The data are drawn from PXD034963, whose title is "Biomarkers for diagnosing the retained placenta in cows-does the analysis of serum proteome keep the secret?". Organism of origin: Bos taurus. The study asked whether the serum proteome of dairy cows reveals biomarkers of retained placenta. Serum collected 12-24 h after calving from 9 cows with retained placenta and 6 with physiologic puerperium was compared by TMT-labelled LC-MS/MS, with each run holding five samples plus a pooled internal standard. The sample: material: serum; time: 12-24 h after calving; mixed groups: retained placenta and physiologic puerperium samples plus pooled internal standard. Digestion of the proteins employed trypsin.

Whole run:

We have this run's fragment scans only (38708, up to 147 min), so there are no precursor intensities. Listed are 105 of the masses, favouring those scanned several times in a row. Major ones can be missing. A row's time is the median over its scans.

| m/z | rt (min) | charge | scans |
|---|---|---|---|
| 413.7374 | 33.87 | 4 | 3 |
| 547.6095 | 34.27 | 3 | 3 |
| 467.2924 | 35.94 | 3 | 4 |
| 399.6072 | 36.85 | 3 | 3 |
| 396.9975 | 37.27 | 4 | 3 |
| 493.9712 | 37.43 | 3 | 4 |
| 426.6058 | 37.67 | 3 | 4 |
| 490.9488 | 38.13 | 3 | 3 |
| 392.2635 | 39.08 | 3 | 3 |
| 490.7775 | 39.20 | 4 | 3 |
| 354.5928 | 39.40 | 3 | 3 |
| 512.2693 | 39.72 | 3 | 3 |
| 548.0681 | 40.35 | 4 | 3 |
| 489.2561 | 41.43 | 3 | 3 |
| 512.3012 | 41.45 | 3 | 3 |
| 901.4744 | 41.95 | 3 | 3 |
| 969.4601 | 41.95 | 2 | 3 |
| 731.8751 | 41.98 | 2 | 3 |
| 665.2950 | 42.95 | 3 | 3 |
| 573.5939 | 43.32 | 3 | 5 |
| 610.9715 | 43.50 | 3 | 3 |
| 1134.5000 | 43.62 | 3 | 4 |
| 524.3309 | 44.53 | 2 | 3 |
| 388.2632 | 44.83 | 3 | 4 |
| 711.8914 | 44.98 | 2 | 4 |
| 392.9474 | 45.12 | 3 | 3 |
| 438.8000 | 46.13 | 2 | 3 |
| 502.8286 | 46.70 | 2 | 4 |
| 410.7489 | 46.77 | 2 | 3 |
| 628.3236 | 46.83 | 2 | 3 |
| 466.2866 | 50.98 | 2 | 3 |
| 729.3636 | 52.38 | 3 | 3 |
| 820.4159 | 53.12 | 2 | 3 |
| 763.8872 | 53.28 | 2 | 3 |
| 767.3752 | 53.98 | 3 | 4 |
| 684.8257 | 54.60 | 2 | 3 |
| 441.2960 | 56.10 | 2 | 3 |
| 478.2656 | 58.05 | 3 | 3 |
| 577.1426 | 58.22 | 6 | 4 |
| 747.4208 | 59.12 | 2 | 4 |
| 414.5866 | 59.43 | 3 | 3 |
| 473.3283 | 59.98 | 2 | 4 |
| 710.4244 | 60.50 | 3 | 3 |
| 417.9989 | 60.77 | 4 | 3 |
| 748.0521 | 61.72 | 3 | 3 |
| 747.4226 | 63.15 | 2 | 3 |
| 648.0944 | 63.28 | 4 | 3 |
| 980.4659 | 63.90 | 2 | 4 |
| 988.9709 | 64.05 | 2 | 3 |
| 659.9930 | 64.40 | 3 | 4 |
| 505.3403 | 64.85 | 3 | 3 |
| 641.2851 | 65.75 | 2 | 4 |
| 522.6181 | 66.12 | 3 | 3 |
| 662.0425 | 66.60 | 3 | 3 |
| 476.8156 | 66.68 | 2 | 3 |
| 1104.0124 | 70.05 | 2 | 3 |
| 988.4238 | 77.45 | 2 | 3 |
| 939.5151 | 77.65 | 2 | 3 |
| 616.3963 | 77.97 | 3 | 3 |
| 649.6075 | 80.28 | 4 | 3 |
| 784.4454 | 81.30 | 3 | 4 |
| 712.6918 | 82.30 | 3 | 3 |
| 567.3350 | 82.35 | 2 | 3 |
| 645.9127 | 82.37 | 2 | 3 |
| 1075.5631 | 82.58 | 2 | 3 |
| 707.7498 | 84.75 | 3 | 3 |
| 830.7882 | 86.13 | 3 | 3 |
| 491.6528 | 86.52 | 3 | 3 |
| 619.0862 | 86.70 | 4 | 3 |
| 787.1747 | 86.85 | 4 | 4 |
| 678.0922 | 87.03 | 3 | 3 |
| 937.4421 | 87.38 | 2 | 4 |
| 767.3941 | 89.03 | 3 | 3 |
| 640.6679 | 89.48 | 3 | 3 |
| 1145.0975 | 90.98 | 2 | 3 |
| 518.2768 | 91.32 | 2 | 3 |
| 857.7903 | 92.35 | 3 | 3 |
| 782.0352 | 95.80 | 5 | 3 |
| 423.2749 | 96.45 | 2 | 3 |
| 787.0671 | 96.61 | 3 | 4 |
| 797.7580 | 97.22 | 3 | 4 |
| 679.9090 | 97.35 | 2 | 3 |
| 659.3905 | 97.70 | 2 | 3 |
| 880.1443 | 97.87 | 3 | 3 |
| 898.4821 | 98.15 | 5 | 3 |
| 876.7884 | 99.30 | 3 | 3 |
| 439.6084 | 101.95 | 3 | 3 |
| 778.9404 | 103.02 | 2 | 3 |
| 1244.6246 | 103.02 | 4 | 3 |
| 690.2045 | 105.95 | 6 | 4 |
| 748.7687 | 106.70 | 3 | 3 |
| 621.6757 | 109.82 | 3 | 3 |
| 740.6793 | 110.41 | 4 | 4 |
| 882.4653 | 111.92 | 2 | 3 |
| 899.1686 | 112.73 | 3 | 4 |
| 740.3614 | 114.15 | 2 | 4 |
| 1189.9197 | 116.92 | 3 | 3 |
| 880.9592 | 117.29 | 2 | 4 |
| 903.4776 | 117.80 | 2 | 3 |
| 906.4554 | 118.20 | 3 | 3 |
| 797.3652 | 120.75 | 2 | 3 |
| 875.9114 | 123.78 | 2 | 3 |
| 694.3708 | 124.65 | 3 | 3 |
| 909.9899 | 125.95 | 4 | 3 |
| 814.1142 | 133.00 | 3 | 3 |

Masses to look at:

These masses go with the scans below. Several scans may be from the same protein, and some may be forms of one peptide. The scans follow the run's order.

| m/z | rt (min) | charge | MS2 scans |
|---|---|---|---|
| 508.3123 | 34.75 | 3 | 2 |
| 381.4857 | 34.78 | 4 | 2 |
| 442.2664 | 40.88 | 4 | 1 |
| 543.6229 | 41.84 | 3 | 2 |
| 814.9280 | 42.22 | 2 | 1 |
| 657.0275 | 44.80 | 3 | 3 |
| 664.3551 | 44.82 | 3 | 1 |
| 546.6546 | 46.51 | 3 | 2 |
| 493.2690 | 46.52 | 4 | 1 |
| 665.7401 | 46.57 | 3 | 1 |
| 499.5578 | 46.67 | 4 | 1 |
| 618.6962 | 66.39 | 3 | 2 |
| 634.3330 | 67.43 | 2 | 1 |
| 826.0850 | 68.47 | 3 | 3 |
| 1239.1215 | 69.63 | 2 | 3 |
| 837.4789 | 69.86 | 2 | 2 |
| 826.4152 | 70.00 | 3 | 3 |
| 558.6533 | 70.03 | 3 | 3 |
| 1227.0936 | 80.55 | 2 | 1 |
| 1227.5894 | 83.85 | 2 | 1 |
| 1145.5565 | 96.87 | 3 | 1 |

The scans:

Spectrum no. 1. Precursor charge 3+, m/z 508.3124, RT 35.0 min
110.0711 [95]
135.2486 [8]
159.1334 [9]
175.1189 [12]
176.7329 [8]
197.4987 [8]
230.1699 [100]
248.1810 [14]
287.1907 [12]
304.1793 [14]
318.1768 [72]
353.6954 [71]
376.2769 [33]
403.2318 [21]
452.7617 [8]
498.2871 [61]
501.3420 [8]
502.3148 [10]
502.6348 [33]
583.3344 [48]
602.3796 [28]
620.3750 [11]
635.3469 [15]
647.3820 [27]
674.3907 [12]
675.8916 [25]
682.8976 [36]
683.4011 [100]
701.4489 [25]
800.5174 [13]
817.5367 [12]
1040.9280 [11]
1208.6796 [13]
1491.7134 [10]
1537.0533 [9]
Peak assignments: 110.07 -> immonium H; 230.17 -> tag ion; 287.19 -> b1; 318.18 -> b4^2; 353.70 -> b5^2; 376.28 -> y1; 403.23 -> b6^2; 452.76 -> b7^2; 498.29 -> b3; 502.31 -> prec-H2O^3; 502.63 -> prec-NH3^3; 602.38 -> y3-NH3; 635.35 -> b4; 701.45 -> y4-NH3; 800.52 -> y5-NH3; 817.54 -> y5
Candidate peptides:
#1 (tmt)-GPNHAVVSRK(tmt), 99%
From: Serotransferrin (TF, Q29443)

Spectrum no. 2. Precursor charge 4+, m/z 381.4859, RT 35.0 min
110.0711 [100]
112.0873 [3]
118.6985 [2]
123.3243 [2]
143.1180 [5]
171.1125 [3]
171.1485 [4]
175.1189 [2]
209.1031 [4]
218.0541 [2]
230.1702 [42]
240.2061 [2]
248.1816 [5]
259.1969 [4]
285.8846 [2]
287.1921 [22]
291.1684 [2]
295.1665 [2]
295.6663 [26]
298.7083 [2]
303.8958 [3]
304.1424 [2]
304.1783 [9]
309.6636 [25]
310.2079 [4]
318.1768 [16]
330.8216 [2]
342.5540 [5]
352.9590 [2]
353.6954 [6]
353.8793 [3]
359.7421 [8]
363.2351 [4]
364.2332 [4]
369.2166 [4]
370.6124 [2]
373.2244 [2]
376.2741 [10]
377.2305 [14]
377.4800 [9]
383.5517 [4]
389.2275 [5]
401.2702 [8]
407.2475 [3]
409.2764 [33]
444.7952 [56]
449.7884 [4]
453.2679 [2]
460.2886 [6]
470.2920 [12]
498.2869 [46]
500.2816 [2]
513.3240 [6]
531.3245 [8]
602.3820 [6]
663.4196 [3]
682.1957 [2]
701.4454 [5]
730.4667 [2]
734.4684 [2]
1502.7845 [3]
The same neutral mass as scan 1, in a different charge state and at about the same time. The peaks in common include that scan's b1, b3, b4^2, b5^2 and y1.
Peak assignments: 110.07 -> immonium H; 112.09 -> immonium R-NH3; 143.12 -> internal-AV-CO; 171.11 -> internal-AV; 209.10 -> internal-HA; 230.17 -> tag ion; 259.20 -> a1; 287.19 -> b1; 309.66 -> b4-NH3^2; 310.21 -> y3^2; 318.18 -> b4^2; 342.55 -> y7^3; 353.70 -> b5^2; 359.74 -> y4^2; 376.27 -> y1; 377.23 -> prec-NH3^4; 377.48 -> prec-NH3^4 13C; 409.28 -> y5^2; 444.80 -> y6^2; 470.29 -> a3; 498.29 -> b3; 513.32 -> y7^2; 602.38 -> y3-NH3; 701.45 -> y4-NH3
Candidate peptides:
#1 (tmt)-GPNHAVVSRK(tmt), 99%
From: Serotransferrin (TF, Q29443)

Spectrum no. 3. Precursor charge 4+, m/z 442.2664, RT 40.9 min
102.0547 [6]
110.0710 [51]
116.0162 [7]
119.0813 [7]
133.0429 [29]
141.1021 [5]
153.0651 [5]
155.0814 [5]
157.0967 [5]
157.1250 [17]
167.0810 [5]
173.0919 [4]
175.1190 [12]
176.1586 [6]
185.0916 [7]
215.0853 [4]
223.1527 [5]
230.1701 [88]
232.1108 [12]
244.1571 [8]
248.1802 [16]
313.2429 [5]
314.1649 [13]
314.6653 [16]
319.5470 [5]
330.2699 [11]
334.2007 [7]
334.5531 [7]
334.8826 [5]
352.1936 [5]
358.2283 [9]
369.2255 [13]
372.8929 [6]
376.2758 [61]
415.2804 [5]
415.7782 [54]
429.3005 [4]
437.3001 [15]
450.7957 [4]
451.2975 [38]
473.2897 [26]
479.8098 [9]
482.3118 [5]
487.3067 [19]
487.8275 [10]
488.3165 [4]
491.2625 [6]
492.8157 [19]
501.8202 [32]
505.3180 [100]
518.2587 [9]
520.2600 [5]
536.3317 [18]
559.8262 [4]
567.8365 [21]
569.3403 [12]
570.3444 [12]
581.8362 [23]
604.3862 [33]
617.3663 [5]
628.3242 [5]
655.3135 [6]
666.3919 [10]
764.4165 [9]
Peak assignments: 102.05 -> immonium E; 133.04 -> immonium C(cam); 155.08 -> internal-AT-H2O; 173.09 -> internal-AT; 230.17 -> tag ion; 244.16 -> y2-H2O^2; 330.27 -> a1; 334.88 -> b5^3; 376.28 -> y1; 415.78 -> b3^2; 429.30 -> internal-K(tmt)A; 451.30 -> b4^2; 473.29 -> b2; 487.31 -> y2-H2O; 492.82 -> b5-H2O^2; 501.82 -> b5^2; 505.32 -> y2; 581.84 -> b6^2; 604.39 -> y3; 764.42 -> y4
Candidate peptides:
#1 (tmt)-KDK(tmt)ATC(cam)VEK(tmt), 75%
#2 K(tmt)DK(tmt)ATC(cam)VEK(tmt), 25%
The site of the modification is ambiguous.
From: Serotransferrin (TF, Q29443)

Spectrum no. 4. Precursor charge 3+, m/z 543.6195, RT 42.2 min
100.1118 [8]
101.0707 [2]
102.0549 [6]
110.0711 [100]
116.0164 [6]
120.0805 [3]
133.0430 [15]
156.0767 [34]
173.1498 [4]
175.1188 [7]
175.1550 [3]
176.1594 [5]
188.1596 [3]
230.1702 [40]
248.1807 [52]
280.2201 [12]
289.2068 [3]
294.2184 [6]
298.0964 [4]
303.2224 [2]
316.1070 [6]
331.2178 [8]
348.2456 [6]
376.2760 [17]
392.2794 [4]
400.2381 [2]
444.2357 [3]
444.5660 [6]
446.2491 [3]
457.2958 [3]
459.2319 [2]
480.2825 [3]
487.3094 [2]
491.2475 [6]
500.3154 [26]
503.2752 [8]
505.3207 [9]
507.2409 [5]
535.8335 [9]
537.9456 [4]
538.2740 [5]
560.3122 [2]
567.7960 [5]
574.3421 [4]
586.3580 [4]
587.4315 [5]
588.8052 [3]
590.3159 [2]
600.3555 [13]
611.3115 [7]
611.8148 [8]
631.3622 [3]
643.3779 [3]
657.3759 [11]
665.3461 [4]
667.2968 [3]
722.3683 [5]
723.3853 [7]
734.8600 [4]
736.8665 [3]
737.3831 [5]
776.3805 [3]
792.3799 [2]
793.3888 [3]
Peak assignments: 102.05 -> immonium E; 110.07 -> immonium H; 133.04 -> immonium C(cam); 156.08 -> y1; 230.17 -> tag ion; 294.22 -> b1^2; 298.10 -> y2-H2O; 316.11 -> y2; 392.28 -> b3^2; 500.32 -> b5^2; 535.83 -> b6^2; 537.95 -> prec-NH3^3; 587.43 -> b1; 600.36 -> b7^2; 657.38 -> b8^2
Candidate peptides:
#1 (tmt)-K(tmt)PVTDAENC(cam)H, 99%
From: Serotransferrin (TF, Q29443)

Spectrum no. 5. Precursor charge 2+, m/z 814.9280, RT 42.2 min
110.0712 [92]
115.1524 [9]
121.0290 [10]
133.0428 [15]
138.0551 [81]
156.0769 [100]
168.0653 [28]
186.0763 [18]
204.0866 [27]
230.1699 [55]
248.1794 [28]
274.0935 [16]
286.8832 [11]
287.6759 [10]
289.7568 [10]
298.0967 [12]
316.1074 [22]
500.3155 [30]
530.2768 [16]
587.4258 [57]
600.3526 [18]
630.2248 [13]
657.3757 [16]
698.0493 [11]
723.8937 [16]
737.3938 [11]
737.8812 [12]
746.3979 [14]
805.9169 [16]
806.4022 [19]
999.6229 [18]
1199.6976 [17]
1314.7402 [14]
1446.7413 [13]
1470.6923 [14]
The same neutral mass as scan 4, at another charge and at about the same time. The peaks in common include that scan's b1, b5^2, b7^2, b8^2, y1 and y2.
Peak assignments: 110.07 -> immonium H; 133.04 -> immonium C(cam); 156.08 -> y1; 230.17 -> tag ion; 298.10 -> y2-H2O; 316.11 -> y2; 500.32 -> b5^2; 587.43 -> b1; 600.35 -> b7^2; 630.22 -> y5; 657.38 -> b8^2; 737.39 -> b9^2; 805.92 -> prec-H2O^2; 806.40 -> prec-NH3^2; 999.62 -> b5; 1199.70 -> b7
Candidate peptides:
#1 (tmt)-K(tmt)PVTDAENC(cam)H, 99%
From: Serotransferrin (TF, Q29443)

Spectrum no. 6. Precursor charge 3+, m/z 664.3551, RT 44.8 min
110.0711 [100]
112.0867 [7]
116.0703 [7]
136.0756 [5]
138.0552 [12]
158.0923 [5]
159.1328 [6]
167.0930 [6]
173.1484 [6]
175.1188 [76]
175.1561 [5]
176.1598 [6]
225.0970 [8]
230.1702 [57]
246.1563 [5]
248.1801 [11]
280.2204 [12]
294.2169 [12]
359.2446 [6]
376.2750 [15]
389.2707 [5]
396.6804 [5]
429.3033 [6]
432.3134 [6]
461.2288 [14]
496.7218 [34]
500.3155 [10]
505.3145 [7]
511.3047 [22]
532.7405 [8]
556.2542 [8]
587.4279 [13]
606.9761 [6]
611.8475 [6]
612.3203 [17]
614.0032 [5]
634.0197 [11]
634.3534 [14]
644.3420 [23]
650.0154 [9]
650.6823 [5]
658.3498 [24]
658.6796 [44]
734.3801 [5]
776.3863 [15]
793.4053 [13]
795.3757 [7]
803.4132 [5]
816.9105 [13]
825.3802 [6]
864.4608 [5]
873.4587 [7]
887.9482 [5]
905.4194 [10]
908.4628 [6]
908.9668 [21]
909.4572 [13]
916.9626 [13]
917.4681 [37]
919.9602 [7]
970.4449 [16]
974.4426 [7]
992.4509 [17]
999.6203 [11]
Peak assignments: 110.07 -> immonium H; 112.09 -> immonium R-NH3; 158.09 -> y1-NH3; 175.12 -> y1; 230.17 -> tag ion; 246.16 -> y2; 294.22 -> b1^2; 359.24 -> y3; 496.72 -> y8^2; 500.32 -> b5^2; 587.43 -> b1; 658.35 -> prec-H2O^3; 658.68 -> prec-NH3^3; 816.91 -> b10^2; 864.46 -> b11-H2O^2; 873.46 -> b11^2; 908.97 -> b12^2; 999.62 -> b5
Candidate peptides:
#1 (tmt)-K(tmt)PVTDAENC(cam)HLAR with a sodium ion in place of a proton (+21.982 Da) (unlocalised), 40%
#2 anything else, 60%
From: Serotransferrin (TF, Q29443), if the peptide is right

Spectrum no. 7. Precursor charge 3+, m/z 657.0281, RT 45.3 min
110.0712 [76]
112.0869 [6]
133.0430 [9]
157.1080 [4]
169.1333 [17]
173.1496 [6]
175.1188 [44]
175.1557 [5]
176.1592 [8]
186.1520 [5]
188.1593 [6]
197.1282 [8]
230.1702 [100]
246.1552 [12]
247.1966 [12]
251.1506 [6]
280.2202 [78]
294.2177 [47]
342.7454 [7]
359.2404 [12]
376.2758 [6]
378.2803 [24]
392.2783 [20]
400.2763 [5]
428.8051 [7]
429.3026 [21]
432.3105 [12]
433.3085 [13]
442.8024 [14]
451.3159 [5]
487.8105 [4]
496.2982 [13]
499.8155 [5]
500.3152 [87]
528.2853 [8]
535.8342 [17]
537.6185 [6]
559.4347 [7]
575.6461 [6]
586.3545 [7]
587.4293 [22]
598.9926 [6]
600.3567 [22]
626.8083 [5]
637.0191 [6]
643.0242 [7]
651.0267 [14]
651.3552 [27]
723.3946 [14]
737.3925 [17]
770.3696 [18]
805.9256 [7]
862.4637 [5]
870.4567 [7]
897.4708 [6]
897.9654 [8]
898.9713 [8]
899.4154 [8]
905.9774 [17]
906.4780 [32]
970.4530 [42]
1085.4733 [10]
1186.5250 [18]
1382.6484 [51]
Relative to scan 5, this peptide measures about 340.22 Da heavier. Shared peaks include that scan's b1, b5^2, b7^2 and b9^2. Moved by the same mass: scan 5's y1 to 496.30 (y4 here), y5 to 970.45 (y8 here).
Peak assignments: 110.07 -> immonium H; 112.09 -> immonium R-NH3; 133.04 -> immonium C(cam); 157.11 -> y1-H2O; 169.13 -> internal-PV-CO; 175.12 -> y1; 197.13 -> internal-PV; 230.17 -> tag ion; 246.16 -> y2; 251.15 -> internal-HL; 294.22 -> b1^2; 342.75 -> b2^2; 359.24 -> y3; 392.28 -> b3^2; 442.80 -> b4^2; 496.30 -> y4; 500.32 -> b5^2; 535.83 -> b6^2; 559.43 -> a1; 587.43 -> b1; 600.36 -> b7^2; 651.03 -> prec-H2O^3; 651.36 -> prec-NH3^3; 737.39 -> b9^2; 770.37 -> y6; 805.93 -> b10^2; 862.46 -> b11^2; 899.42 -> y7; 970.45 -> y8; 1085.47 -> y9; 1186.53 -> y10; 1382.65 -> y12
Candidate peptides:
#1 (tmt)-K(tmt)PVTDAENC(cam)HLAR, 99%
From: Serotransferrin (TF, Q29443)

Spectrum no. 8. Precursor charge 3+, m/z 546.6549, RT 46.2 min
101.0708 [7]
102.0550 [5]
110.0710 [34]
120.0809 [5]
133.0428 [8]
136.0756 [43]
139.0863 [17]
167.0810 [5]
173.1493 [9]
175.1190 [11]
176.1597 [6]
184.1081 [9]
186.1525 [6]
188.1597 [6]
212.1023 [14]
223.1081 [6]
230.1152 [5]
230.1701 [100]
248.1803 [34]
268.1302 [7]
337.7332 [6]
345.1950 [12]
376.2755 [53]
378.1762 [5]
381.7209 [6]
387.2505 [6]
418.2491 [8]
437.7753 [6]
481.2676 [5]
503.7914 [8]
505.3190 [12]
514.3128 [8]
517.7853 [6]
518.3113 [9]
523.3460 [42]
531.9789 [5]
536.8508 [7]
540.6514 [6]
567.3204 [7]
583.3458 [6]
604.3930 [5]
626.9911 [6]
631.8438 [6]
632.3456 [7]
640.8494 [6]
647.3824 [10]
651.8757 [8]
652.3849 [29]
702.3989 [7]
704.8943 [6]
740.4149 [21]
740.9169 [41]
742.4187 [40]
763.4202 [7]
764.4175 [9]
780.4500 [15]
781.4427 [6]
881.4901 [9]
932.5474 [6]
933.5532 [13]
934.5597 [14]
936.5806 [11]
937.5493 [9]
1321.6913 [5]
Peak assignments: 102.06 -> immonium E; 133.04 -> immonium C(cam); 230.17 -> tag ion; 345.20 -> b1; 376.28 -> y1; 387.25 -> b3^2; 437.78 -> b4^2; 505.32 -> y2; 517.79 -> b5^2; 540.65 -> prec-H2O^3; 567.32 -> b6^2; 604.39 -> y3; 631.84 -> b7^2; 632.35 -> b7^2 13C; 647.38 -> y7^2; 764.42 -> y4
Candidate peptides:
#1 (tmt)-DK(tmt)ATC(cam)VEK(tmt), 99%
From: Serotransferrin (TF, Q29443)

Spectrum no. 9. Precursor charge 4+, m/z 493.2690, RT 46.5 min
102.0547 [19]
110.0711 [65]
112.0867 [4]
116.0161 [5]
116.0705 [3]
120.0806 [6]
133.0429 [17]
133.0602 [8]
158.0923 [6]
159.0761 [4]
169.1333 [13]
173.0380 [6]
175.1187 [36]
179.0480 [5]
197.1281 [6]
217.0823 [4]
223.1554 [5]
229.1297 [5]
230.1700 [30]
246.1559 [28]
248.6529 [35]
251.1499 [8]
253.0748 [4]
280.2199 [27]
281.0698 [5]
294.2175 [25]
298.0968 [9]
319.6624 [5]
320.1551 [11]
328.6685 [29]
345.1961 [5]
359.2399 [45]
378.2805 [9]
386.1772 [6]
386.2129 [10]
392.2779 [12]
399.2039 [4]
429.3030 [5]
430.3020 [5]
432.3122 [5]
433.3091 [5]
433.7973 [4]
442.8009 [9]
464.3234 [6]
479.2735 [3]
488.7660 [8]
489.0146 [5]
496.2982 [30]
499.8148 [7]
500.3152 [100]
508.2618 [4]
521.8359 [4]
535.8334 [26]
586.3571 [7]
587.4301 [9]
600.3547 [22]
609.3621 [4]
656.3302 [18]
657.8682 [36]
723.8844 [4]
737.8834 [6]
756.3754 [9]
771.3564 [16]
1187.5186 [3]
Relative to scan 7, the neutral mass is about 0.98 Da heavier. The peaks in common include scan 7's b4^2, b5^2, b6^2, b7^2, y1, y2, y3 and y4. Shifted by that mass, divided by the ion's charge: scan 7's b9^2 to 737.88, y6 to 771.36, y10 to 1187.52.
Peak assignments: 102.05 -> immonium E; 110.07 -> immonium H; 112.09 -> immonium R-NH3; 133.04 -> immonium C(cam); 158.09 -> y1-NH3; 169.13 -> internal-PV-CO; 175.12 -> y1; 197.13 -> internal-PV; 217.08 -> internal-TD; 223.16 -> internal-HL-CO; 229.13 -> y2-NH3; 230.17 -> tag ion; 246.16 -> y2; 248.65 -> y4^2; 251.15 -> internal-HL; 294.22 -> b1^2; 298.10 -> internal-C(cam)H; 320.16 -> y5-NH3^2; 328.67 -> y5^2; 359.24 -> y3; 386.18 -> y6^2; 392.28 -> b3^2; 433.80 -> b4-H2O^2; 442.80 -> b4^2; 479.27 -> y4-NH3; 488.77 -> prec-H2O^4; 489.01 -> prec-NH3^4; 496.30 -> y4; 500.32 -> b5^2; 535.83 -> b6^2; 587.43 -> b1; 600.35 -> b7^2; 656.33 -> y5; 657.87 -> b8^2; 737.88 -> b9^2; 771.36 -> y6; 1187.52 -> y10
Candidate peptides:
#1 (tmt)-K(tmt)PVTDAEN(deam)C(cam)HLAR, 99%
From: Serotransferrin (TF, Q29443)

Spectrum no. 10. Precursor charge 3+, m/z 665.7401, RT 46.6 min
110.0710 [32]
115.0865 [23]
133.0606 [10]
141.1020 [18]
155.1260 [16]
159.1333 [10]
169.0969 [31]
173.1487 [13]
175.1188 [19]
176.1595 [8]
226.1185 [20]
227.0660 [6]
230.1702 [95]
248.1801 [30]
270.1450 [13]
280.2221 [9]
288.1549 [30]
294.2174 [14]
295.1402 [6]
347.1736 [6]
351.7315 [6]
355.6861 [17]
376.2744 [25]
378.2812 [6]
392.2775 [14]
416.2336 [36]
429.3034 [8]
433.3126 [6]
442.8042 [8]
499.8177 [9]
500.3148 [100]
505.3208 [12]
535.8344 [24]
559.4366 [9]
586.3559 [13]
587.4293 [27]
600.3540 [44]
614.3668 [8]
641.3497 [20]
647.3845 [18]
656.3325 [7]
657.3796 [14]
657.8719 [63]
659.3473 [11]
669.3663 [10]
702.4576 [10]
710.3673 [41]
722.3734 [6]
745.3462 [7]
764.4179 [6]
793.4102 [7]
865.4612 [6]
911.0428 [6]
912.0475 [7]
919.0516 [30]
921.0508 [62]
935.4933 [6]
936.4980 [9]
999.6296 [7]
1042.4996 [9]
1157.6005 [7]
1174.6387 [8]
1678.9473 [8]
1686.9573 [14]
Compared with scan 8, the neutral mass is about 357.26 Da heavier. Recurring here: scan 8's y1, y2, y4 and y7^2. Moved by the same mass: scan 8's b1 to 702.46 (b2 here).
Peak assignments: 230.17 -> tag ion; 294.22 -> b1^2; 351.73 -> b2^2; 376.27 -> y1; 505.32 -> y2; 559.44 -> a1; 587.43 -> b1; 647.38 -> y7^2; 702.46 -> b2; 764.42 -> y4; 865.46 -> y5; 936.50 -> y6
Candidate peptides:
#1 (tmt)-K(tmt)DK(tmt)ATC(cam)VEK(tmt), 90%
From: Serotransferrin (TF, Q29443)

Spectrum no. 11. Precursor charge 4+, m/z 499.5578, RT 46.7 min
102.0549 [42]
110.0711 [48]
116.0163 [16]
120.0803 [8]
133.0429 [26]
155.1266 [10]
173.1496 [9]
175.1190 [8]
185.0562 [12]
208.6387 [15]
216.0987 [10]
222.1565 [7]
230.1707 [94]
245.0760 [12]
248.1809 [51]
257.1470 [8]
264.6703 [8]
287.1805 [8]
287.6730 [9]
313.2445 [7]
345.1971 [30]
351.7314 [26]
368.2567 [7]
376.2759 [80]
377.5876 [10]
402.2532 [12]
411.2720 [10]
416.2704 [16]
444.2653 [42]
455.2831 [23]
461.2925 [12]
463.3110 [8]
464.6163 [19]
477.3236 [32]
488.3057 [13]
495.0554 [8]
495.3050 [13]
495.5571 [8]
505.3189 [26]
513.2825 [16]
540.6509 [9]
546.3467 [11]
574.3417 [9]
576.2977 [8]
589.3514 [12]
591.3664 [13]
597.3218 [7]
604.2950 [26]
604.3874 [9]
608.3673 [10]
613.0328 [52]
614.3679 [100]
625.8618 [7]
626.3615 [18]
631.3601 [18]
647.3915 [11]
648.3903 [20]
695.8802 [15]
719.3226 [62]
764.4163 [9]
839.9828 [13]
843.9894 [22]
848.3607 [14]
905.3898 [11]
The same neutral mass as scan 10, at another charge and at about the same time. The peaks in common include scan 10's b2^2, y1, y2, y4 and y7^2.
Peak assignments: 102.05 -> immonium E; 133.04 -> immonium C(cam); 230.17 -> tag ion; 351.73 -> b2^2; 376.28 -> y1; 377.59 -> b4^3; 411.27 -> b5^3; 464.62 -> b6^3; 495.06 -> prec-H2O^4; 495.31 -> prec-NH3^4; 495.56 -> prec-NH3^4 13C; 505.32 -> y2; 540.65 -> b8^3; 604.39 -> y3; 647.39 -> y7^2; 764.42 -> y4
Candidate peptides:
#1 (tmt)-K(tmt)DK(tmt)ATC(cam)VEK(tmt), 98%
From: Serotransferrin (TF, Q29443)
Apparently also in the isolation window: (tmt)-DVC(cam)DEGNTK(tmt), charge 3, m/z 499.25; its peaks: 444.27 -> b2; 477.32 -> y2; 591.37 -> y3; 604.30 -> b3; 648.39 -> y4; 719.32 -> b4; 848.36 -> b5; 905.39 -> b6

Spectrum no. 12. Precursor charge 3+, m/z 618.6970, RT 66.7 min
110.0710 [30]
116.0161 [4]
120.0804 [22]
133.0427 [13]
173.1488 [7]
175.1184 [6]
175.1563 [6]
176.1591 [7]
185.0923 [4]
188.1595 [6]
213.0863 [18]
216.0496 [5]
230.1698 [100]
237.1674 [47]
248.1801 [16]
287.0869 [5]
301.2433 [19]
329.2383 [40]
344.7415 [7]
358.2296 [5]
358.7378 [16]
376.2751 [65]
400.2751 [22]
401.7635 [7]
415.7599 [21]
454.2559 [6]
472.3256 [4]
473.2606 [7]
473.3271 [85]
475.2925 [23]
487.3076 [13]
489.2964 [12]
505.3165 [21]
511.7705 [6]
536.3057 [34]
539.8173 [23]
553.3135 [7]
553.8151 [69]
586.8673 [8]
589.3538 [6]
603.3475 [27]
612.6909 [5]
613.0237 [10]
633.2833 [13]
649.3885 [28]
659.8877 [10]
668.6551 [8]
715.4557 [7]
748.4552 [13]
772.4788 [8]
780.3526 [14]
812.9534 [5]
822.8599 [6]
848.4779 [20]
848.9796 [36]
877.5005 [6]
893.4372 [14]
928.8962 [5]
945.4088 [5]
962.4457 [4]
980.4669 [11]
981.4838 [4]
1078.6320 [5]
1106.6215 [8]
Peak assignments: 120.08 -> immonium F; 133.04 -> immonium C(cam); 230.17 -> tag ion; 358.74 -> b2^2; 376.28 -> y1; 415.76 -> b3^2; 489.30 -> b4^2; 536.31 -> y2; 553.82 -> b5^2; 603.35 -> b6^2; 612.69 -> prec-H2O^3; 613.02 -> prec-NH3^3; 649.39 -> y3; 659.89 -> b7^2; 748.46 -> y4; 877.50 -> y5; 1078.63 -> a5; 1106.62 -> b5
Candidate peptides:
#1 (tmt)-K(tmt)ENFEVLC(cam)K(tmt), 99%
From: Serotransferrin (TF, Q29443)

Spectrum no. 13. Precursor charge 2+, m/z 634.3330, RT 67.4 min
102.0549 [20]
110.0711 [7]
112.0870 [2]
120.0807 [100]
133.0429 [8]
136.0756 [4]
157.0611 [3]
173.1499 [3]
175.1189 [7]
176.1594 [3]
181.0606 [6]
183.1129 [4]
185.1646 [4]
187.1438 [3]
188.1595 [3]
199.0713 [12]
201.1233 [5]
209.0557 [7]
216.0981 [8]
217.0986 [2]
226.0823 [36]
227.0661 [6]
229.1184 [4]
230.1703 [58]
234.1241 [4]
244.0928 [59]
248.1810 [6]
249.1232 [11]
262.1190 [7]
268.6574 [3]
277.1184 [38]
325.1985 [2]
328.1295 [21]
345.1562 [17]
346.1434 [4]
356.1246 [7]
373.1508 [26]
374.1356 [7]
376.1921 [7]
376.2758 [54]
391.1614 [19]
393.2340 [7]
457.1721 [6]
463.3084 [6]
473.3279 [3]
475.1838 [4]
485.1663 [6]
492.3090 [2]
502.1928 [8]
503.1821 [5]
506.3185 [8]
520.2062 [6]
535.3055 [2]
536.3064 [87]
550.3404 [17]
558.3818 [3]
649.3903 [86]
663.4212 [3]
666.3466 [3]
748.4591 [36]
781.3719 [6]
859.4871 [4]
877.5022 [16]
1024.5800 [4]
Compared with scan 12, this peptide measures about 586.42 Da lighter. The peaks in common include scan 12's y1, y2, y3, y4 and y5. Shifted by that mass: that scan's b5 to 520.21 (b4 here).
Peak assignments: 102.05 -> a1; 120.08 -> immonium F; 133.04 -> immonium C(cam); 201.12 -> internal-EV-CO; 216.10 -> a2; 226.08 -> b2-H2O; 227.07 -> b2-NH3; 229.12 -> internal-EV; 230.17 -> tag ion; 234.12 -> internal-NF-CO; 244.09 -> b2; 249.12 -> internal-FE-CO; 262.12 -> internal-NF; 277.12 -> internal-FE; 373.15 -> b3-H2O; 374.14 -> b3-NH3; 376.28 -> y1; 391.16 -> b3; 502.19 -> b4-H2O; 503.18 -> b4-NH3; 520.21 -> b4; 536.31 -> y2; 649.39 -> y3; 748.46 -> y4; 859.49 -> y5-H2O; 877.50 -> y5
Candidate peptides:
#1 ENFEVLC(cam)K(tmt), 99%
From: Serotransferrin (TF, Q29443)

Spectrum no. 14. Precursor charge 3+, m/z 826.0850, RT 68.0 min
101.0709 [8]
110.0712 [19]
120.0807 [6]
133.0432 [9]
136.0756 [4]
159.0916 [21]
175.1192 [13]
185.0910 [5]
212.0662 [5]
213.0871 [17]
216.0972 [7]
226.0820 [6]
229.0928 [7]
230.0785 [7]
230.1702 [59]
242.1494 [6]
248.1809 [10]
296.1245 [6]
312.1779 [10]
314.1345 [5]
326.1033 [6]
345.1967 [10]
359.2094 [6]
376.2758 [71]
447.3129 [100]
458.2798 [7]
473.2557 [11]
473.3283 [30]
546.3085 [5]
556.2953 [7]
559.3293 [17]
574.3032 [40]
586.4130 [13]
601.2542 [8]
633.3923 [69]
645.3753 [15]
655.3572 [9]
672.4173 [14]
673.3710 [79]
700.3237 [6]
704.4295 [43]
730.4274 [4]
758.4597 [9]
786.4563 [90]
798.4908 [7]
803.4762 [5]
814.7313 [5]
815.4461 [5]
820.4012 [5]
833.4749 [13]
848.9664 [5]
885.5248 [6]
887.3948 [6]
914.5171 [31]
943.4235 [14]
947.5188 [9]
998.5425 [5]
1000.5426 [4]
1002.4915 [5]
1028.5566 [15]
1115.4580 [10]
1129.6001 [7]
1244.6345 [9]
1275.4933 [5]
Peak assignments: 101.07 -> immonium Q; 159.09 -> immonium W; 216.10 -> internal-NT; 229.09 -> internal-NN; 230.17 -> tag ion; 242.15 -> internal-IQ; 345.20 -> b1; 376.28 -> y1; 447.31 -> y2; 473.26 -> b2; 546.31 -> a3; 556.30 -> b3-H2O; 574.30 -> b3; 633.39 -> y3; 645.38 -> a4; 655.36 -> b4-H2O; 673.37 -> b4; 704.43 -> y4; 758.46 -> a5; 786.46 -> b5; 833.47 -> y5; 914.52 -> b6; 947.52 -> y6; 1028.56 -> b7; 1129.60 -> b8; 1244.63 -> b9
Candidate peptides:
#1 (tmt)-DQTVIQNTDGNNNEAWAK(tmt), 99%
From: Serotransferrin (TF, Q29443)

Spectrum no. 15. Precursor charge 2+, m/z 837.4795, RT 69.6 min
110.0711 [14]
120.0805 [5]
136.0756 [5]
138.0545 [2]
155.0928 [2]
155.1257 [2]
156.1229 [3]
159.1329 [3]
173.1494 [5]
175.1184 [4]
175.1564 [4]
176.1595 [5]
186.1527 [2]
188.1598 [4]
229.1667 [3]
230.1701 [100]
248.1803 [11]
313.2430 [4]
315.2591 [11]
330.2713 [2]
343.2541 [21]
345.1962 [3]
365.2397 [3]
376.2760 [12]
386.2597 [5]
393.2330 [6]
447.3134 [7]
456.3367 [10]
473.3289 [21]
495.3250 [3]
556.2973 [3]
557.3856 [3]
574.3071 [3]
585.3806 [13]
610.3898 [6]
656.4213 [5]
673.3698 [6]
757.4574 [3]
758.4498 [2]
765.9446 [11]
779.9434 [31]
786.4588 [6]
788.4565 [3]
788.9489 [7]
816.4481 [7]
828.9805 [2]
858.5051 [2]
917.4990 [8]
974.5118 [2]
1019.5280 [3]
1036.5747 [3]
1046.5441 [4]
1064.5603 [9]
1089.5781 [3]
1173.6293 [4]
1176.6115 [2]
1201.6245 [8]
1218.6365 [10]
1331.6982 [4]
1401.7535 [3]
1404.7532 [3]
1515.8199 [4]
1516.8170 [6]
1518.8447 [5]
Peak assignments: 110.07 -> immonium H; 120.08 -> immonium F; 230.17 -> tag ion; 315.26 -> a1; 343.25 -> b1; 456.34 -> b2; 473.33 -> y2; 495.33 -> internal-HK(tmt); 557.39 -> a3; 585.38 -> b3; 610.39 -> y3; 656.42 -> b4; 757.46 -> y4; 779.94 -> b9^2; 788.46 -> a5; 816.45 -> b5; 858.51 -> y5; 917.50 -> b6; 1036.57 -> a7; 1046.54 -> b7-H2O; 1064.56 -> b7; 1089.58 -> y7; 1173.63 -> a8; 1201.62 -> b8; 1331.70 -> y9
Candidate peptides:
#1 (tmt)-LLEAC(cam)TFHK(tmt)P, 99%
From: Serotransferrin (TF, Q29443)

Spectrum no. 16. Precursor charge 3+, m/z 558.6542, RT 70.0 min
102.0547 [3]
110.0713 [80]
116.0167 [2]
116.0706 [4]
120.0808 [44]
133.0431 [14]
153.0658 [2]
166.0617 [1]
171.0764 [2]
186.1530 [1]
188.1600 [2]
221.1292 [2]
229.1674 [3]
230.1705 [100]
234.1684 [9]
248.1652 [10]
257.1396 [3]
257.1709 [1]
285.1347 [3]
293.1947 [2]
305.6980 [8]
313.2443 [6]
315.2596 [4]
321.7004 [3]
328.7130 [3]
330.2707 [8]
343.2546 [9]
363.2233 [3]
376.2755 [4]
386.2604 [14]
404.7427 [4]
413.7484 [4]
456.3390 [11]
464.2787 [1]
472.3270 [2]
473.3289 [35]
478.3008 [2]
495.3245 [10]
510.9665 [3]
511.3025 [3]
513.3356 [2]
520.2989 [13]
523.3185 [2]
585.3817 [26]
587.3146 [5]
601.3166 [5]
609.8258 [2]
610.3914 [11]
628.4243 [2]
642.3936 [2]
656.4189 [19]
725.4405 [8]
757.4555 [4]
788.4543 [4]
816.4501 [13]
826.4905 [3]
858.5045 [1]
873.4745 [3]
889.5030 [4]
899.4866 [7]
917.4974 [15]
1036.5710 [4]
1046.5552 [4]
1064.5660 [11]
The same neutral mass as scan 15, at another charge and at about the same time. Recurring here: scan 15's b4, b5, b6, b7, y2, y3, y4 and y5.
Peak assignments: 102.05 -> immonium E; 110.07 -> immonium H; 116.07 -> y1; 120.08 -> immonium F; 133.04 -> immonium C(cam); 230.17 -> tag ion; 257.14 -> internal-FH-CO; 285.13 -> internal-FH; 305.70 -> y3^2; 315.26 -> a1; 343.25 -> b1; 456.34 -> b2; 473.33 -> y2; 495.32 -> internal-HK(tmt); 585.38 -> b3; 601.32 -> b8^2; 610.39 -> y3; 628.42 -> a4; 642.39 -> internal-FHK(tmt); 656.42 -> b4; 757.46 -> y4; 788.45 -> a5; 816.45 -> b5; 858.50 -> y5; 889.50 -> a6; 899.49 -> b6-H2O; 917.50 -> b6; 1036.57 -> a7; 1046.56 -> b7-H2O; 1064.57 -> b7
Candidate peptides:
#1 (tmt)-LLEAC(cam)TFHK(tmt)P, 99%
From: Serotransferrin (TF, Q29443)

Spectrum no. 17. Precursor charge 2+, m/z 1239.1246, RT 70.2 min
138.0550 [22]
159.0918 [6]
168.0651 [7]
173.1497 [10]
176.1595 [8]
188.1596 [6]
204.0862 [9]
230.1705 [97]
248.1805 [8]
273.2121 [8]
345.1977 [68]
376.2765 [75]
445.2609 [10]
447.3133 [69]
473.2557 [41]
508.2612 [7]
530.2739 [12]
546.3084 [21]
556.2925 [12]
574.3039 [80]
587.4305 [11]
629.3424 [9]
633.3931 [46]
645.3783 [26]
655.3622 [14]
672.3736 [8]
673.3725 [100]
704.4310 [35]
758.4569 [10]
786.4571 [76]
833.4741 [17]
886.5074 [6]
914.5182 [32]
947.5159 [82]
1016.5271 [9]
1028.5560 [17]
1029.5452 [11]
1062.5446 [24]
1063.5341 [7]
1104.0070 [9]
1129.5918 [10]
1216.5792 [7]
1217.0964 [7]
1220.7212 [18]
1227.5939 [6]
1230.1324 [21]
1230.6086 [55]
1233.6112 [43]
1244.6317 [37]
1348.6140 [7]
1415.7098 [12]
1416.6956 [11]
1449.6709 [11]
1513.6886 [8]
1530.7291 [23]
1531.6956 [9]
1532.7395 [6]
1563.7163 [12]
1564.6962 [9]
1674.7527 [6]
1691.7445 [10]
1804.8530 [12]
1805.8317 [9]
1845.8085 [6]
Compared with scan 14, the neutral mass is about 1.00 Da heavier. Shared peaks include that scan's b7, b9, y1, y2, y3, y4, y5 and y6.
Peak assignments: 159.09 -> immonium W; 230.17 -> tag ion; 345.20 -> b1; 376.28 -> y1; 445.26 -> a2; 447.31 -> y2; 473.26 -> b2; 546.31 -> a3; 556.29 -> b3-H2O; 574.30 -> b3; 633.39 -> y3; 645.38 -> a4; 655.36 -> b4-H2O; 673.37 -> b4; 704.43 -> y4; 758.46 -> a5; 786.46 -> b5; 833.47 -> y5; 914.52 -> b6; 947.52 -> y6; 1028.56 -> b7; 1062.54 -> y7; 1216.58 -> y9-NH3; 1230.61 -> prec-NH3^2; 1233.61 -> y9; 1244.63 -> b9; 1415.71 -> b11; 1449.67 -> y11; 1513.69 -> b12-NH3; 1530.73 -> b12; 1563.72 -> y12; 1674.75 -> y13-NH3; 1804.85 -> y14
Candidate peptides:
#1 (tmt)-DQTVIQNTDGNN(deam)NEAWAK(tmt), 99%
From: Serotransferrin (TF, Q29443)

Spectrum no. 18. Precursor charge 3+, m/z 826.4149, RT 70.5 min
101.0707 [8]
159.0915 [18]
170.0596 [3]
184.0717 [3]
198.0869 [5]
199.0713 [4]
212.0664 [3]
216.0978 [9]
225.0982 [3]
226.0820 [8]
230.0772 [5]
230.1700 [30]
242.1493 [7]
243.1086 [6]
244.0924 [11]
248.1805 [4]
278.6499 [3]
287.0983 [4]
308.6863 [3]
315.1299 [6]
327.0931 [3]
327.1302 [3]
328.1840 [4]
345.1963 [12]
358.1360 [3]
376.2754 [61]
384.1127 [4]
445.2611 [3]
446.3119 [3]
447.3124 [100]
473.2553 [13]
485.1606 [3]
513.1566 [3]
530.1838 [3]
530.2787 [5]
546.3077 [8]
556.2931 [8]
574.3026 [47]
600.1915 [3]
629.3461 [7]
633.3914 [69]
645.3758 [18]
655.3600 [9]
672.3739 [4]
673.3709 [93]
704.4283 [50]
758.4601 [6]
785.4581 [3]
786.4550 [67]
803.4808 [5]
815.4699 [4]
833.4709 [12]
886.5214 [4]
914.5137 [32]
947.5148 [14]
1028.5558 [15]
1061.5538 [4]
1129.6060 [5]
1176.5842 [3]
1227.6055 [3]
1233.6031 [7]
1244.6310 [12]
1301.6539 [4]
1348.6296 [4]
Same neutral mass as scan 17, at another charge and at about the same time. A modification may sit on another residue here, which would move the fragments between the two sites. Shared peaks include scan 17's b9, y1, y2, y3, y4, y5, y6 and y9.
Peak assignments: 101.07 -> immonium Q; 159.09 -> immonium W; 198.09 -> internal-NT-H2O; 216.10 -> internal-NT; 226.08 -> internal-NE-H2O; 230.08 -> internal-N(deam)N; 230.17 -> tag ion; 242.15 -> internal-IQ; 243.11 -> internal-QN; 244.09 -> internal-NE; 287.10 -> internal-GN(deam)N; 308.69 -> y3-NH3^2; 315.13 -> internal-NEA; 345.20 -> b1; 358.14 -> internal-NNE; 376.28 -> y1; 445.26 -> a2; 447.31 -> y2; 473.26 -> b2; 546.31 -> a3; 556.29 -> b3-H2O; 574.30 -> b3; 633.39 -> y3; 645.38 -> a4; 655.36 -> b4-H2O; 673.37 -> b4; 704.43 -> y4; 758.46 -> a5; 786.46 -> b5; 833.47 -> y5; 886.52 -> a6; 914.51 -> b6; 947.51 -> y6; 1028.56 -> b7; 1061.55 -> y7; 1129.61 -> b8; 1176.58 -> y8; 1227.61 -> b9-NH3; 1233.60 -> y9; 1244.63 -> b9; 1301.65 -> b10; 1348.63 -> y10
Candidate peptides:
#1 (tmt)-DQTVIQNTDGN(deam)NNEAWAK(tmt), 80%
#2 (tmt)-DQTVIQNTDGNN(deam)NEAWAK(tmt), 15%
The site of the modification is ambiguous.
From: Serotransferrin (TF, Q29443)

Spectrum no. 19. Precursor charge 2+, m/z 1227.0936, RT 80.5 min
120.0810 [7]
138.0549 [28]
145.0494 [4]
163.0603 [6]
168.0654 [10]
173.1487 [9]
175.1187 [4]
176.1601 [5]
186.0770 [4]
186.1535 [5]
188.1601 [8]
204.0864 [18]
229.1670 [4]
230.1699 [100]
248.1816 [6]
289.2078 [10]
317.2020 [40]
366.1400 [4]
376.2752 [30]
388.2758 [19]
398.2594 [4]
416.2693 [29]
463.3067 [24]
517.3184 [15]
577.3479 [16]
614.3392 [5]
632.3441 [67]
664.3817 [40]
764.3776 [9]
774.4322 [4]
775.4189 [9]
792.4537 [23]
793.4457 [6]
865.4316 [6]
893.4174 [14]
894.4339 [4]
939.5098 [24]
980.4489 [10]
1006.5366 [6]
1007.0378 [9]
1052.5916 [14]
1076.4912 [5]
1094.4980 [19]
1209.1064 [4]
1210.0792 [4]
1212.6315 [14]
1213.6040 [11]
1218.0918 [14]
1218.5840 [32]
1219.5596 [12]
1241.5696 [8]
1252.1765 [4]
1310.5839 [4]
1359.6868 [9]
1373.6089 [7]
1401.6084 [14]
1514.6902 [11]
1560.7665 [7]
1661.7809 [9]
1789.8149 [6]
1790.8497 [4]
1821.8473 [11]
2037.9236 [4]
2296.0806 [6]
Peak assignments: 120.08 -> immonium F; 230.17 -> tag ion; 289.21 -> a1; 317.20 -> b1; 376.28 -> y1; 388.28 -> a2; 398.26 -> b2-H2O; 416.27 -> b2; 463.31 -> y2; 517.32 -> b3; 577.35 -> y3; 614.34 -> b4-H2O; 632.34 -> b4; 664.38 -> y4; 774.43 -> y5-H2O; 775.42 -> y5-NH3; 865.43 -> a6; 893.42 -> b6; 939.51 -> y6; 980.45 -> b7; 1052.59 -> y7; 1076.49 -> b8-H2O; 1094.50 -> b8; 1212.63 -> y8; 1218.09 -> prec-H2O^2; 1218.58 -> prec-NH3^2; 1241.57 -> b9; 1359.69 -> y9; 1373.61 -> a10; 1401.61 -> b10; 1514.69 -> b11; 1560.77 -> y11; 1789.81 -> b13; 1821.85 -> y13; 2037.92 -> y15
Candidate peptides:
#1 (tmt)-SVTDC(cam)TSNFC(cam)LFQSNSK(tmt), 99%
From: Serotransferrin (TF, Q29443)

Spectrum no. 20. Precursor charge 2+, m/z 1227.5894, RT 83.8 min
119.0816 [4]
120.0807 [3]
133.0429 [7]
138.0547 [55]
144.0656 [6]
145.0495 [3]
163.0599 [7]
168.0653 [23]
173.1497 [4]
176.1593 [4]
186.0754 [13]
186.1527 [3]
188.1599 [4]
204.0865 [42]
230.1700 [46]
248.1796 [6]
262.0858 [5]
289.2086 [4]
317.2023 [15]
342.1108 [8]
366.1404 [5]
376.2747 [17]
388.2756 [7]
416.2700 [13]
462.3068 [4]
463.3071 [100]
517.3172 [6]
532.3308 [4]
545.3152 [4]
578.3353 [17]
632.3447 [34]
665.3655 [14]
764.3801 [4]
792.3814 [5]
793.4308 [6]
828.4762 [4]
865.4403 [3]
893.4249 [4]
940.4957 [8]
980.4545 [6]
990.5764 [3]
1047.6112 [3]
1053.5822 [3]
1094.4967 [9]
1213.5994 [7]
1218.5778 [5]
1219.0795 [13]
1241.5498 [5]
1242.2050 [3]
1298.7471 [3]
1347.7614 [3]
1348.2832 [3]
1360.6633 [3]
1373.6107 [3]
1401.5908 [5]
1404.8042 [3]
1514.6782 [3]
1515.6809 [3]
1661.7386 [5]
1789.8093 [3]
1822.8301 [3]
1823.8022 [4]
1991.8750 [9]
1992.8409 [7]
Against scan 19, this peptide measures about 0.99 Da heavier. The peaks in common include that scan's b7, b8, b9, b10, b11, b13, y1 and y2. Shifted by that mass: that scan's y3 to 578.34, y4 to 665.37, y6 to 940.50, y7 to 1053.58, y8 to 1213.60.
Peak assignments: 120.08 -> immonium F; 133.04 -> immonium C(cam); 230.17 -> tag ion; 262.09 -> internal-C(cam)T; 289.21 -> a1; 317.20 -> b1; 376.27 -> y1; 388.28 -> a2; 416.27 -> b2; 463.31 -> y2; 517.32 -> b3; 578.34 -> y3; 632.34 -> b4; 665.37 -> y4; 764.38 -> a5; 792.38 -> b5; 793.43 -> y5; 893.42 -> b6; 940.50 -> y6; 980.45 -> b7; 1053.58 -> y7; 1094.50 -> b8; 1213.60 -> y8; 1218.58 -> prec-H2O^2; 1219.08 -> prec-NH3^2; 1241.55 -> b9; 1360.66 -> y9; 1401.59 -> b10; 1514.68 -> b11; 1515.68 -> b11 13C; 1661.74 -> b12; 1789.81 -> b13; 1822.83 -> y13; 1991.88 -> b15
Candidate peptides:
#1 (tmt)-SVTDC(cam)TSNFC(cam)LFQSN(deam)SK(tmt), 99%
From: Serotransferrin (TF, Q29443)

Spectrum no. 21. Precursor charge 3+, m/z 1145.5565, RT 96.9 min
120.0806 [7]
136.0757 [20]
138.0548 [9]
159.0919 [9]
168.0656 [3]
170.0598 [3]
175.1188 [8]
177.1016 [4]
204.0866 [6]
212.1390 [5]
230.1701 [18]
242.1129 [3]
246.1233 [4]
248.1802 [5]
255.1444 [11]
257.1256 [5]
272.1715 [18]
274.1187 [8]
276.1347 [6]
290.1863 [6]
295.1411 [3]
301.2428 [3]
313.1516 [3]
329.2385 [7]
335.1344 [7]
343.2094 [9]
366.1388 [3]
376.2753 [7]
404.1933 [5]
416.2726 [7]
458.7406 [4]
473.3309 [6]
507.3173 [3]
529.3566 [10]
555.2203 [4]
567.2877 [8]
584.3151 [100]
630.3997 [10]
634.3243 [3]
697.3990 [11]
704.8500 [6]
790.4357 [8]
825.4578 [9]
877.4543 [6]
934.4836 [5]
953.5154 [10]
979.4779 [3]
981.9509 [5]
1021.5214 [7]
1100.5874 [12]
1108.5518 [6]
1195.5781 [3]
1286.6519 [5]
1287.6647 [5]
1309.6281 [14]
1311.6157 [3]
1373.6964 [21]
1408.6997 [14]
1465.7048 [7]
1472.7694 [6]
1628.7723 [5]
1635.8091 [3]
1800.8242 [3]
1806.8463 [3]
Peak assignments: 120.08 -> immonium F; 136.08 -> immonium Y; 159.09 -> immonium W; 175.12 -> y1; 230.17 -> tag ion; 242.11 -> internal-PGS; 246.12 -> internal-SW-CO; 255.14 -> y2-NH3; 257.13 -> internal-QQ; 272.17 -> y2; 274.12 -> internal-SW; 276.13 -> internal-FQ; 301.24 -> a1; 313.15 -> internal-PGSA; 329.24 -> b1; 335.13 -> internal-YGN; 343.21 -> y3; 404.19 -> internal-FQQ; 416.27 -> b2; 529.36 -> b3; 567.29 -> y6-NH3; 584.32 -> y6; 630.40 -> b4; 697.40 -> y7; 790.44 -> b5; 825.46 -> y8; 877.45 -> b6; 934.48 -> b7; 953.52 -> y9; 1021.52 -> b8; 1100.59 -> y10; 1108.55 -> b9; 1195.58 -> b10; 1286.65 -> y11; 1287.66 -> y11 13C; 1309.63 -> b11; 1373.70 -> y12; 1408.70 -> b12; 1465.70 -> b13; 1472.77 -> y13; 1628.77 -> b14; 1635.81 -> y14
Candidate peptides:
#1 (tmt)-VSITC(cam)SGSSSNVGYGNYVSWFQQIPGSAPR, 99%
From: Ig-like domain-containing protein (A0A3Q1LI44)

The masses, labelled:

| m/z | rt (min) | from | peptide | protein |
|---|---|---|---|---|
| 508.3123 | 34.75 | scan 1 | (tmt)-GPNHAVVSRK(tmt) | TF |
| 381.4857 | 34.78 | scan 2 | (tmt)-GPNHAVVSRK(tmt) | TF |
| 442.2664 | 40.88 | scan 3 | (tmt)-KDK(tmt)ATC(cam)VEK(tmt) (site uncertain) | TF |
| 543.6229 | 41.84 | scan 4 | (tmt)-K(tmt)PVTDAENC(cam)H | TF |
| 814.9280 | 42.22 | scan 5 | (tmt)-K(tmt)PVTDAENC(cam)H | TF |
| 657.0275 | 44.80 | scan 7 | (tmt)-K(tmt)PVTDAENC(cam)HLAR | TF |
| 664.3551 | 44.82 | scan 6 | (tmt)-K(tmt)PVTDAENC(cam)HLAR with a sodium ion in place of a proton (+21.982 Da); the site is not settled (only a guess) | TF, if the peptide is right |
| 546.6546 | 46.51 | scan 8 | (tmt)-DK(tmt)ATC(cam)VEK(tmt) | TF |
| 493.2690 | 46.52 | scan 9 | (tmt)-K(tmt)PVTDAEN(deam)C(cam)HLAR | TF |
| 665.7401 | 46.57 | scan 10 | (tmt)-K(tmt)DK(tmt)ATC(cam)VEK(tmt) | TF |
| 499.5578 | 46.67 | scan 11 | (tmt)-K(tmt)DK(tmt)ATC(cam)VEK(tmt) | TF |
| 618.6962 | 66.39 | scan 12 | (tmt)-K(tmt)ENFEVLC(cam)K(tmt) | TF |
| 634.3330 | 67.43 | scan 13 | ENFEVLC(cam)K(tmt) | TF |
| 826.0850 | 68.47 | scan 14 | (tmt)-DQTVIQNTDGNNNEAWAK(tmt) | TF |
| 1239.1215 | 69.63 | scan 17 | (tmt)-DQTVIQNTDGNN(deam)NEAWAK(tmt) | TF |
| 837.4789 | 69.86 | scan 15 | (tmt)-LLEAC(cam)TFHK(tmt)P | TF |
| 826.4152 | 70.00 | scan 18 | (tmt)-DQTVIQNTDGN(deam)NNEAWAK(tmt) (site uncertain) | TF |
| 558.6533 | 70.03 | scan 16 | (tmt)-LLEAC(cam)TFHK(tmt)P | TF |
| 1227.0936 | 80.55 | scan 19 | (tmt)-SVTDC(cam)TSNFC(cam)LFQSNSK(tmt) | TF |
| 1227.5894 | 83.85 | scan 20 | (tmt)-SVTDC(cam)TSNFC(cam)LFQSN(deam)SK(tmt) | TF |
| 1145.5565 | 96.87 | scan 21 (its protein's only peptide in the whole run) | (tmt)-VSITC(cam)SGSSSNVGYGNYVSWFQQIPGSAPR | Ig-like domain-containing protein (A0A3Q1LI44) (rests on one peptide) |

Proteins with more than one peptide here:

- Scans 1, 2, 3, 4, 5, 7, 8, 9, 10, 11, 12, 13, 14, 15, 16, 17, 18, 19 and 20: 10 peptides of Serotransferrin (TF, Q29443). These scans cover residues 561-578, 582-590, 595-625, 637-653 and 695-704 of its 704 residues. Scan 6 may belong here too.